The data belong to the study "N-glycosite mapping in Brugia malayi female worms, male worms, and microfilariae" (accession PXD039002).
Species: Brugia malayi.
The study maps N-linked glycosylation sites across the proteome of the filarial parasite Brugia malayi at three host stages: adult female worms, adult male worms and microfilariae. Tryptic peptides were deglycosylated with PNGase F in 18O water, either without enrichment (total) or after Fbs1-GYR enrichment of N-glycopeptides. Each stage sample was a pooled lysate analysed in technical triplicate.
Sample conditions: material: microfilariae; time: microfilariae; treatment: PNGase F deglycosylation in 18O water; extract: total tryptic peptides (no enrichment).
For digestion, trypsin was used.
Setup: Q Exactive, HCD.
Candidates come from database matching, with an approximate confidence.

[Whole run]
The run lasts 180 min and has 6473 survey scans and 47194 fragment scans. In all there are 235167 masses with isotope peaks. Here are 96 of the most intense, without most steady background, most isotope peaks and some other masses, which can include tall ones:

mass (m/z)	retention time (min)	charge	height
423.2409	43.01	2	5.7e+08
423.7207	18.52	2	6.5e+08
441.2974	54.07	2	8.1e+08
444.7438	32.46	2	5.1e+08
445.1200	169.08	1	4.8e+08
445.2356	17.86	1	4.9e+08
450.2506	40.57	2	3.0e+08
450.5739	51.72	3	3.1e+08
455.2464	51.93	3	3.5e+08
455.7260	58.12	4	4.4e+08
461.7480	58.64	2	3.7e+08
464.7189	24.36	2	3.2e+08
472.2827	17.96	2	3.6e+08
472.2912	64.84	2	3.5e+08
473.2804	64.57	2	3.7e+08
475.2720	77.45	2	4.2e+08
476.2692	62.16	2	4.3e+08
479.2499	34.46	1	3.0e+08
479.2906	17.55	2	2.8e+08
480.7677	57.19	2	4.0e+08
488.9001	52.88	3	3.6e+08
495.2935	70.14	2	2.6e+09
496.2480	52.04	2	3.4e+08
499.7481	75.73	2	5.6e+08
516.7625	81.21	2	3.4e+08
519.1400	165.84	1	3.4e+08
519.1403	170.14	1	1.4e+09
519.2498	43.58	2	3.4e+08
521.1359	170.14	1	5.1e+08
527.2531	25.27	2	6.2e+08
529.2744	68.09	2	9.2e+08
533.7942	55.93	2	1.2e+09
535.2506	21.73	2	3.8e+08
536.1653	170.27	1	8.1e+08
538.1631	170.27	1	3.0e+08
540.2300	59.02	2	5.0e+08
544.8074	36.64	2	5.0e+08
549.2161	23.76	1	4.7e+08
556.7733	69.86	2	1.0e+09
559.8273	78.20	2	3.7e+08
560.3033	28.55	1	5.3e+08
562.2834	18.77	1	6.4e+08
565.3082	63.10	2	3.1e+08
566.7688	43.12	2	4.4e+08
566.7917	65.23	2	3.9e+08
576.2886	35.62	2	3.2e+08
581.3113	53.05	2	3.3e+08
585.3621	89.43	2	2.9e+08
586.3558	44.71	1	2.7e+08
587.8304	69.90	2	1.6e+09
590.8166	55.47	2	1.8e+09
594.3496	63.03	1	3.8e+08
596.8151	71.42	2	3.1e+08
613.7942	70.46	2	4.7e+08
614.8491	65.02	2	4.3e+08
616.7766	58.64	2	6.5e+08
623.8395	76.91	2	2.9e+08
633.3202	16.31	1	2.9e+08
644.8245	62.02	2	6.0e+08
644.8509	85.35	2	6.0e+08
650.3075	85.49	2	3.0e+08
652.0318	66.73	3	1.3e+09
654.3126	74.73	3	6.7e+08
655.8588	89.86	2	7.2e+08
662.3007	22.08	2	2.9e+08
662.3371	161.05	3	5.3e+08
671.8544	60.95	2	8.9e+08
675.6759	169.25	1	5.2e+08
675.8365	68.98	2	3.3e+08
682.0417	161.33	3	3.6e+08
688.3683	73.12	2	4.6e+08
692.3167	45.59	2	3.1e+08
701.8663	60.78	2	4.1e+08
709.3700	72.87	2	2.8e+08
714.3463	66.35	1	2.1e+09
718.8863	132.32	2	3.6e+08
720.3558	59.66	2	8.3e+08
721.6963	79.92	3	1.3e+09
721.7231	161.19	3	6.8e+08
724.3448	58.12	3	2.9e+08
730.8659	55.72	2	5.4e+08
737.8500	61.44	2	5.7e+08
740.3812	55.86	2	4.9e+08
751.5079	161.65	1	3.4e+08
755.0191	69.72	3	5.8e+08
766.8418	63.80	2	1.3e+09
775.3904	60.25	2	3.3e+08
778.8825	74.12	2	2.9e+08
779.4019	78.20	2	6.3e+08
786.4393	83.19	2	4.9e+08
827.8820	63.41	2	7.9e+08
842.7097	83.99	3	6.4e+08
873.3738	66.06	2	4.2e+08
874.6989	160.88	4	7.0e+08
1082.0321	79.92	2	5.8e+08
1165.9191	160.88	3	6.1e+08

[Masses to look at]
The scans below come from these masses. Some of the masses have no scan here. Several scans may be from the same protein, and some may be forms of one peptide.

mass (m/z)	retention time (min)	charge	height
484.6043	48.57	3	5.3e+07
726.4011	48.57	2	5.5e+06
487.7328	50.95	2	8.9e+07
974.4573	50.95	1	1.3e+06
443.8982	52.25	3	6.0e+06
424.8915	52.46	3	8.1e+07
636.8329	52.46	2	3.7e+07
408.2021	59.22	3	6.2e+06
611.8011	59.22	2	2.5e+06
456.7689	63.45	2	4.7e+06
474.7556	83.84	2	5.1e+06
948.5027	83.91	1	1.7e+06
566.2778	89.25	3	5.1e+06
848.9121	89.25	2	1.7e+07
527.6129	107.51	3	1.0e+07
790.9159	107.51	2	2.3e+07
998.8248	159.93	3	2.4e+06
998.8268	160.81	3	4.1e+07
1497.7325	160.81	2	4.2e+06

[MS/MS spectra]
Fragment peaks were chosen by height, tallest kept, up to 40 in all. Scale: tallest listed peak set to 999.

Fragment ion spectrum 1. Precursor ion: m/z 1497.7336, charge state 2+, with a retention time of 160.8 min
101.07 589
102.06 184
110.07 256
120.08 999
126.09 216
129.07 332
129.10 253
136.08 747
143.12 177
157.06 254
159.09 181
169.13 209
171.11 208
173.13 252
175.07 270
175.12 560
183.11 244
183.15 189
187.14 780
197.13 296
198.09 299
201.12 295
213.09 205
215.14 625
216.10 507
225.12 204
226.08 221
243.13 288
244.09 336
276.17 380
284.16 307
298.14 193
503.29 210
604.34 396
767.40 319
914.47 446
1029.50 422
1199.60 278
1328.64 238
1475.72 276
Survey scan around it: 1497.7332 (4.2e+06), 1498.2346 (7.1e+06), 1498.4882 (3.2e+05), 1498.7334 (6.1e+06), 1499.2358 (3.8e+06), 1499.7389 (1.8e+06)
Peak identities: y1 +R (175.12), y2 +T (276.17), y4 +NI (503.29), y5 +T (604.34), y6 +Y (767.40), y7 +F (914.47), y8 +D (1029.50), y10 +GI (1199.60), y11 +E (1328.64), y12 +F (1475.72), b2 +TL (215.14), b2-H2O (197.13), b3-H2O (284.16), a2 (187.14), int. GI-CO (143.12), int. SS-H2O (157.06), int. GI (171.11), int. LS-CO (173.13), int. SS (175.07), int. LS-H2O (183.11), int. SQ-H2O (198.09), int. LS (201.12), int. SQ (216.10), int. IE-H2O (225.12), int. IE (243.13), immonium Q (101.07), immonium E (102.06), immonium F (120.08), immonium Y (136.08)
ID: TLSSSSQASIEIDSLFEGIDFYTNITR
Est. probability: 90%
Close rivals: n/a

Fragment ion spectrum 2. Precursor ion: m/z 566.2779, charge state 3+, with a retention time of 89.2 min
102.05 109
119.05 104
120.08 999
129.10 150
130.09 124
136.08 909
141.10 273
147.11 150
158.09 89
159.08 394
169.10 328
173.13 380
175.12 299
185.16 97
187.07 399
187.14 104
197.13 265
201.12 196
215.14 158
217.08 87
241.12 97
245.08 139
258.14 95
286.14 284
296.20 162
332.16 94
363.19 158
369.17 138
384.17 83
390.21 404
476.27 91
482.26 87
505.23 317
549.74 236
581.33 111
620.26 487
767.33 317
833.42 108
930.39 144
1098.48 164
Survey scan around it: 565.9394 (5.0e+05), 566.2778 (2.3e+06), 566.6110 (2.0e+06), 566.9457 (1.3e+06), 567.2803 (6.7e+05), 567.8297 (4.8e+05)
Peak identities: y1 +R (175.12), y3 +SQ (390.21), y4 +D (505.23), y5 +N[+0.9840] (620.26), y6 +F (767.33), y6++ (384.17), y7 +Y (930.39), y9 +PA (1098.48), y9++ (549.74), b2 +DA (187.07), b3 +V (286.14), y1-NH3 (158.09), b5-H2O (482.26), b6-H2O (581.33), a2 (159.08), a3 (258.14), int. PA-CO (141.10), int. PA (169.10), int. TV-CO (173.13), int. IT-CO (187.14), int. VP (197.13), int. TV (201.12), int. IT (215.14), int. PAY (332.16), immonium F (120.08), immonium Y (136.08)
ID: DAVITVPAYFN[+0.9840]DSQR
Est. probability: 99%
Close rivals: n/a

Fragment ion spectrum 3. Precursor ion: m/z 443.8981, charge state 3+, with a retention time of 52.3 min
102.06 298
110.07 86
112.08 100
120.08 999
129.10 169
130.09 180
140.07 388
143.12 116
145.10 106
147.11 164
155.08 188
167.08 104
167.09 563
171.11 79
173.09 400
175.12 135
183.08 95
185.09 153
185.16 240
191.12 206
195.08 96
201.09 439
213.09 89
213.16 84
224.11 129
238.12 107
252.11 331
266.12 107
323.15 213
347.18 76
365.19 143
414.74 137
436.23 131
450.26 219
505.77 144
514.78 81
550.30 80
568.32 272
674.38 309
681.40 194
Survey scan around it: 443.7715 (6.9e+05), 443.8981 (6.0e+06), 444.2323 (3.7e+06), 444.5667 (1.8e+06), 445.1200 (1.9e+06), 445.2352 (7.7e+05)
Peak identities: y1 +K (147.11), y5 (568.32), y6 +L (681.40), y7++ +F (414.74), y8++ +A (450.26), y9++ +E (514.78), y10++ +A (550.30), y1-H2O (129.10), y1-NH3 (130.09), y9-H2O++ (505.77), b2-H2O (213.09), a1 (102.06), int. GH[+57.0215]A (323.15), int. LGH[+57.0215] (365.19), int. LGH[+57.0215]A (436.23), immonium H (110.07), immonium F (120.08)
ID: ETAEAFLGH[+57.0215]AVK
Est. probability: 70%
Close rivals: n/a

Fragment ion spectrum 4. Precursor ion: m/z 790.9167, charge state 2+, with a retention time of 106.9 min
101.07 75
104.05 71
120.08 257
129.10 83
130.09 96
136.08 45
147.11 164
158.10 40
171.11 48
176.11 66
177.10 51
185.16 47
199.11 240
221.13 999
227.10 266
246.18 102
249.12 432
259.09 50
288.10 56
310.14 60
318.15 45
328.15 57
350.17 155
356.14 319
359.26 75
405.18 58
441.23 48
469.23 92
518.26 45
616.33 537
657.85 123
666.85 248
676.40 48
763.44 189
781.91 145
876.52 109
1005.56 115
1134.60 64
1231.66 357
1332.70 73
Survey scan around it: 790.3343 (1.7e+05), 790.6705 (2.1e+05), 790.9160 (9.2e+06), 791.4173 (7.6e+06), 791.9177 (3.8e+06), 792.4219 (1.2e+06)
Peak identities: y1 +K (147.11), y2 +V (246.18), y3 +L (359.26), y6 +SMV (676.40), y7 +S (763.44), y8 +I (876.52), y9 +E (1005.56), y10 +E (1134.60), y11 +P (1231.66), y11++ (616.33), y12 +T (1332.70), y12++ (666.85), b2 +TF (249.12), b3 +T (350.17), y1-H2O (129.10), y1-NH3 (130.09), y12-H2O++ (657.85), a2 (221.13), prec-H2O++ (781.91), int. TP-CO (171.11), int. TP (199.11), int. PE (227.10), int. EE (259.09), int. TPE-H2O (310.14), int. SMV (318.15), int. TPE (328.15), int. PEE (356.14), int. SSMV (405.18), int. PEEI (469.23), immonium M (104.05), immonium F (120.08)
ID: TFTPEEISSMVLVK
Est. probability: 99%
Close rivals: n/a

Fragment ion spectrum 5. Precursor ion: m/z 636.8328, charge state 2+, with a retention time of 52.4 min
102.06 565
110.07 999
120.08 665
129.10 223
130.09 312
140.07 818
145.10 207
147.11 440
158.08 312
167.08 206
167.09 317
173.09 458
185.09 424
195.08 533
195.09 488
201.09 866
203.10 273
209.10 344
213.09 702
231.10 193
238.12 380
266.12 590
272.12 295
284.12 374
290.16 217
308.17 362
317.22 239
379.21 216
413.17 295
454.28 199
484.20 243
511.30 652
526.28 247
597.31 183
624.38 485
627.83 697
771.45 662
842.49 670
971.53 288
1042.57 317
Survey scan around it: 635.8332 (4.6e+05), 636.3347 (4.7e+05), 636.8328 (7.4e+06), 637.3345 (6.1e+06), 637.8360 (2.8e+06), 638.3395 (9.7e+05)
Peak identities: y1 +K (147.11), y3 +AV (317.22), y4 +H (454.28), y5 +G (511.30), y6 +L (624.38), y7 +F (771.45), y8 +A (842.49), y9 +E (971.53), y10 +A (1042.57), b2 +ET (231.10), y1-H2O (129.10), y1-NH3 (130.09), b2-H2O (213.09), b3-H2O (284.12), b4-H2O (413.17), b5-H2O (484.20), a1 (102.06), a2 (203.10), prec-H2O++ (627.83), int. TA-CO (145.10), int. GH-CO (167.09), int. TA (173.09), int. GH (195.09), int. AE (201.09), int. HA (209.10), int. GHA (266.12), int. AEA (272.12), int. LGH (308.17), int. LGHA (379.21), immonium H (110.07), immonium F (120.08)
ID: ETAEAFLGHAVK
Est. probability: 99%
Close rivals: n/a

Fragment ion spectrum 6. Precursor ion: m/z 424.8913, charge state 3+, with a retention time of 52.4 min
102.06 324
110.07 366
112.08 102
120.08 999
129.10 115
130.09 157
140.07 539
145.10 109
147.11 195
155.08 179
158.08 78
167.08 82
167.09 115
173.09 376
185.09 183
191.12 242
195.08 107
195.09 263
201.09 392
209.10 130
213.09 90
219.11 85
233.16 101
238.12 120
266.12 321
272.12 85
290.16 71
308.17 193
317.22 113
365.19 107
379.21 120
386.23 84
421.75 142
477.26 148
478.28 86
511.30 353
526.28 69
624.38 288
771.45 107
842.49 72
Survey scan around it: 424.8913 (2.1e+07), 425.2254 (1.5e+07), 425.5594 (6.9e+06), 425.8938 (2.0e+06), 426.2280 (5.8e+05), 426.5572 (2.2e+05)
The same neutral mass as scan 5, in a different charge state and at about the same time. Shared peaks include that scan's y1, y3, y5, y6, y7 and y8.
Peak identities: y1 +K (147.11), y3 +AV (317.22), y5 +GH (511.30), y6 +L (624.38), y7 +F (771.45), y7++ (386.23), y8 +A (842.49), y8++ (421.75), y1-H2O (129.10), y1-NH3 (130.09), y9-H2O++ (477.26), b2-H2O (213.09), a1 (102.06), int. TA-CO (145.10), int. TA-H2O (155.08), int. GH-CO (167.09), int. TA (173.09), int. AF-CO (191.12), int. GH (195.09), int. AE (201.09), int. HA (209.10), int. AF (219.11), int. GHA (266.12), int. AEA (272.12), int. LGH (308.17), int. GHAV (365.19), int. LGHA (379.21), immonium H (110.07), immonium F (120.08)
ID: ETAEAFLGHAVK
Est. probability: 99%
Close rivals: n/a

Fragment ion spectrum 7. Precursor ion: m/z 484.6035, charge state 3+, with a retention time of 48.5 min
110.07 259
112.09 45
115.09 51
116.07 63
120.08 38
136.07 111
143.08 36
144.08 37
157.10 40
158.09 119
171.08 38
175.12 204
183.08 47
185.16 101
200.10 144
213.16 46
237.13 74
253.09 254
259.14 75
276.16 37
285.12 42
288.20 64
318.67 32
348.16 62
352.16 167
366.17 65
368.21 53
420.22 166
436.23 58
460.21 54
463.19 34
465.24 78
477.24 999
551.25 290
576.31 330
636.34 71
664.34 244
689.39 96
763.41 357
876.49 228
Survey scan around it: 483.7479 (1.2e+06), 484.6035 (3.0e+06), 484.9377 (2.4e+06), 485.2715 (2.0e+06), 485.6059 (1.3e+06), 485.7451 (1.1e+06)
Peak identities: y1 +R (175.12), y2 +T (276.16), y4 +GS (420.22), y5 +G (477.24), y6 +V (576.31), y7 +L (689.39), b2 +AQ (200.10), b4 +VH (436.23), b5 +D (551.25), b6 +I (664.34), b7 +V (763.41), b8 +L (876.49), y1-NH3 (158.09), y2-NH3 (259.14), y5-NH3 (460.21), b2-NH3 (183.08), a6 (636.34), int. VG (157.10), int. IV-CO (185.16), int. IV (213.16), int. VH (237.13), int. HD (253.09), int. VHD (352.16), int. HDI (366.17), int. VHDI (465.24), immonium H (110.07), immonium R-NH3 (112.09)
ID: AQVHDIVLVGGSTR
Est. probability: 99%
Close rivals: n/a

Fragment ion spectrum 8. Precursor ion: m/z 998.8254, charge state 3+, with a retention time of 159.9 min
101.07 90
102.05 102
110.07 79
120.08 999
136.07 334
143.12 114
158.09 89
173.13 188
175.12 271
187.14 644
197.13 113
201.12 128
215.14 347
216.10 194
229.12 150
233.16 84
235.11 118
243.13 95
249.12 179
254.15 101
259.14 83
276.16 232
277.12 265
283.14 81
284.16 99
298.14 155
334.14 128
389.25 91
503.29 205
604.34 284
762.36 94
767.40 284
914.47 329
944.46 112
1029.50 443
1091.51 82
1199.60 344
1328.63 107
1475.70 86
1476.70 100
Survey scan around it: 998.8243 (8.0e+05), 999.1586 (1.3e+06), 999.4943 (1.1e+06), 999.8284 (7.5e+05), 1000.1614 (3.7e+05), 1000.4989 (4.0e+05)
Same neutral mass as scan 1, at another charge. Shared peaks include scan 1's y4, y5, y6, y7, y8, y10, y11 and y12.
Peak identities: y1 +R (175.12), y2 +T (276.16), y3 +I (389.25), y4 +N (503.29), y5 +T (604.34), y6 +Y (767.40), y7 +F (914.47), y8 +D (1029.50), y10 +GI (1199.60), y11 +E (1328.63), y12 +F (1475.70), b2 +TL (215.14), b8 (762.36), b11 +SIE (1091.51), y1-NH3 (158.09), y2-NH3 (259.14), b2-H2O (197.13), b3-H2O (284.16), b10-H2O (944.46), a2 (187.14), int. LS-CO (173.13), int. LS (201.12), int. SQ (216.10), int. ID (229.12), int. IE (243.13), int. FE-CO (249.12), int. FE (277.12), int. FEG (334.14), immonium Q (101.07), immonium E (102.05), immonium F (120.08), immonium Y (136.07), y12 isotope (1476.70)
ID: TLSSSSQASIEIDSLFEGIDFYTNITR
Est. probability: 99%
Close rivals: n/a

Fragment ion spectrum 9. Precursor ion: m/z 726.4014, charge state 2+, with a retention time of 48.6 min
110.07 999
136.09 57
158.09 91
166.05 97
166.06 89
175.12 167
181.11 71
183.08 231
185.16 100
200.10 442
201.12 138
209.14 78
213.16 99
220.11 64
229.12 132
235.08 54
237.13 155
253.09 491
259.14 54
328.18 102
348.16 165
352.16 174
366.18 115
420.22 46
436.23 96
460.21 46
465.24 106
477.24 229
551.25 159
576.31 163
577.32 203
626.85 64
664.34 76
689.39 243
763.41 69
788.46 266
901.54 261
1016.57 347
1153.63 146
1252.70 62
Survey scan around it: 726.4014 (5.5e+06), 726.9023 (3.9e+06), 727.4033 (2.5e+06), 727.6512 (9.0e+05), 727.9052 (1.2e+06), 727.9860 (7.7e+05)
Same neutral mass as scan 7, in a different charge state and at about the same time. Shared peaks include that scan's b5, b6, b7, y1, y4, y5, y6 and y7.
Peak identities: y1 +R (175.12), y4 +GST (420.22), y5 +G (477.24), y6 +V (576.31), y7 +L (689.39), y8 +V (788.46), y9 +I (901.54), y10 +D (1016.57), y11 +H (1153.63), y11++ (577.32), y12 +V (1252.70), y12++ (626.85), b2 +AQ (200.10), b4 +VH (436.23), b5 +D (551.25), b6 +I (664.34), b7 +V (763.41), y1-NH3 (158.09), y2-NH3 (259.14), y5-NH3 (460.21), b2-NH3 (183.08), int. IV-CO (185.16), int. DI-CO (201.12), int. VH-CO (209.14), int. IV (213.16), int. DI (229.12), int. VH (237.13), int. HD (253.09), int. DIV (328.18), int. VHD (352.16), int. HDI (366.18), int. VHDI (465.24), immonium H (110.07)
ID: AQVHDIVLVGGSTR
Est. probability: 99%
Close rivals: n/a

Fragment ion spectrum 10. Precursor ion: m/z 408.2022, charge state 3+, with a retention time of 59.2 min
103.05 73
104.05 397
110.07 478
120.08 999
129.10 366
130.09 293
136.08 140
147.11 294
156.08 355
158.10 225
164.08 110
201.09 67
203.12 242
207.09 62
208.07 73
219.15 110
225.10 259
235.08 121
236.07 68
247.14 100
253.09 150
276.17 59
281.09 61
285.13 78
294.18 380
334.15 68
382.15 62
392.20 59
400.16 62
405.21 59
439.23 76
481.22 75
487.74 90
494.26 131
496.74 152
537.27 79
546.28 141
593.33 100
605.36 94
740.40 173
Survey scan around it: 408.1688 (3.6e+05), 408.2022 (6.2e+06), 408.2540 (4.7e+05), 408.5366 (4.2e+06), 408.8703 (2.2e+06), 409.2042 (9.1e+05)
Peak identities: y1 +K (147.11), y2 +F (294.18), y4 +AE (494.26), y5 +V (593.33), y6 +F (740.40), y7++ +H (439.23), y8++ +N[+0.9840] (496.74), y9++ +V (546.28), y1-H2O (129.10), y1-NH3 (130.09), y2-H2O (276.17), y3-H2O (405.21), y8-H2O++ (487.74), y9-H2O++ (537.27), a2 (203.12), int. AE (201.09), int. FV-CO (219.15), int. N[+0.9840]H-CO (225.10), int. FV (247.14), int. N[+0.9840]H (253.09), int. HF (285.13), int. N[+0.9840]HF (400.16), immonium M (104.05), immonium H (110.07), immonium F (120.08)
ID: MVN[+0.9840]HFVAEFK
Est. probability: 99%
Close rivals: n/a

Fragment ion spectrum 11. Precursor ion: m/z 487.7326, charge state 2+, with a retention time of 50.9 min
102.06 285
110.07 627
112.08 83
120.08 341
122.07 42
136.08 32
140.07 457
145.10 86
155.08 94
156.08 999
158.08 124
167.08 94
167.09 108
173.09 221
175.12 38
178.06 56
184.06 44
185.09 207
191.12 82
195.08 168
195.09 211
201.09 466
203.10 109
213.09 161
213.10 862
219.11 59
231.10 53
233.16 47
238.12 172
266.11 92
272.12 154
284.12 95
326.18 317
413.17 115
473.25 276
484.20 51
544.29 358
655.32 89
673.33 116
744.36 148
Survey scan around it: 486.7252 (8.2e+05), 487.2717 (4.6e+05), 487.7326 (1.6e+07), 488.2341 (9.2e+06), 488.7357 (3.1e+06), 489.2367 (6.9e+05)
Compared with scan 5, this peptide measures about 298.20 Da lighter. The peaks in common include scan 5's b2. Moved by the same mass: scan 5's y4 to 156.08 (y1 here), y5 to 213.10 (y2 here), y6 to 326.18 (y3 here), y7 to 473.25 (y4 here), y8 to 544.29 (y5 here).
Peak identities: y1 +H (156.08), y2 +G (213.10), y3 +L (326.18), y4 +F (473.25), y5 +A (544.29), y6 +E (673.33), y7 +A (744.36), b2 +ET (231.10), y2-H2O (195.09), y6-H2O (655.32), b2-H2O (213.09), b3-H2O (284.12), b4-H2O (413.17), b5-H2O (484.20), a1 (102.06), a2 (203.10), int. TA-CO (145.10), int. TA-H2O (155.08), int. TA (173.09), int. AF-CO (191.12), int. AE (201.09), int. AF (219.11), int. AEA (272.12), immonium H (110.07), immonium F (120.08)
ID: ETAEAFLGH
Est. probability: 99%
Close rivals: n/a

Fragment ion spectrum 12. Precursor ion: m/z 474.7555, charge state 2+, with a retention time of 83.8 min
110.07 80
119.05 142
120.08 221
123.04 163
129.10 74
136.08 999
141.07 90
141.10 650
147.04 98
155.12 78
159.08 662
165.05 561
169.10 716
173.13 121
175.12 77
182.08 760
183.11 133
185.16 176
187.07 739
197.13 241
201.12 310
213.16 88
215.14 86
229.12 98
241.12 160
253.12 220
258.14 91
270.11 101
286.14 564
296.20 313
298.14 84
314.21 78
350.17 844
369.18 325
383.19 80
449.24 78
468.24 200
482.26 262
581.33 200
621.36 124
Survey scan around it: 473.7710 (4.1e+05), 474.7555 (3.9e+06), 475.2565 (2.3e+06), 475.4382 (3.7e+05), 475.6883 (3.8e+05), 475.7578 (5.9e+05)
Against scan 2, the neutral mass is about 748.32 Da lighter. Recurring here: scan 2's b2 and b3. Moved by the same mass: scan 2's y7 to 182.08 (y1 here), y9 to 350.17 (y3 here).
Peak identities: y1 +Y (182.08), y2 +A (253.12), y3 +P (350.17), y4 +V (449.24), b2 +DA (187.07), b3 +V (286.14), b5-H2O (482.26), b6-H2O (581.33), a2 (159.08), a3 (258.14), int. PA-CO (141.10), int. PA (169.10), int. TV-CO (173.13), int. TV-H2O (183.11), int. VI-CO (185.16), int. VP (197.13), int. TV (201.12), int. VI (213.16), int. IT (215.14), int. VIT-H2O (296.20), int. VIT (314.21), immonium Y (136.08)
ID: DAVITVPAY
Est. probability: 99%
Close rivals: n/a

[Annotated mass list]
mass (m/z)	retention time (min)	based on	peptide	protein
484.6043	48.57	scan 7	AQVHDIVLVGGSTR	HSP70
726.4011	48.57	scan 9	AQVHDIVLVGGSTR	HSP70
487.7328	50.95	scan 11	ETAEAFLGH	HSP70
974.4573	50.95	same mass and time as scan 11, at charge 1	ETAEAFLGH	HSP70
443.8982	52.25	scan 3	ETAEAFLGH[+57.0215]AVK (uncertain)	HSP70, if the peptide is right
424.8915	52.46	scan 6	ETAEAFLGHAVK	HSP70
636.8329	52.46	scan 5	ETAEAFLGHAVK	HSP70
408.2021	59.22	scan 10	MVN[+0.9840]HFVAEFK	HSP70
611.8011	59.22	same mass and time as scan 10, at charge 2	MVN[+0.9840]HFVAEFK	HSP70
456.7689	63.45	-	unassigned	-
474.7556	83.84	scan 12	DAVITVPAY	HSP70
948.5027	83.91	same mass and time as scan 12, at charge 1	DAVITVPAY	HSP70
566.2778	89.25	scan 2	DAVITVPAYFN[+0.9840]DSQR	HSP70
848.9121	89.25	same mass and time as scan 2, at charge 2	DAVITVPAYFN[+0.9840]DSQR	HSP70
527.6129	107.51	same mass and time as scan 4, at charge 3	TFTPEEISSMVLVK	HSP70
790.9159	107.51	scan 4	TFTPEEISSMVLVK	HSP70
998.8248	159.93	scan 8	TLSSSSQASIEIDSLFEGIDFYTNITR	HSP70
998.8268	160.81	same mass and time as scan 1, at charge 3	TLSSSSQASIEIDSLFEGIDFYTNITR	HSP70
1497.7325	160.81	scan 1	TLSSSSQASIEIDSLFEGIDFYTNITR	HSP70

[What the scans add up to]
- Scans 1, 2, 4, 5, 6, 7, 8, 9, 10, 11 and 12: 8 peptides of Heat shock 70 kDa protein (HSP70, P27541). These scans cover residues 113-126, 129-155, 236-245, 272-298 and 328-341 of its 644 residues. Scan 3 may belong here too.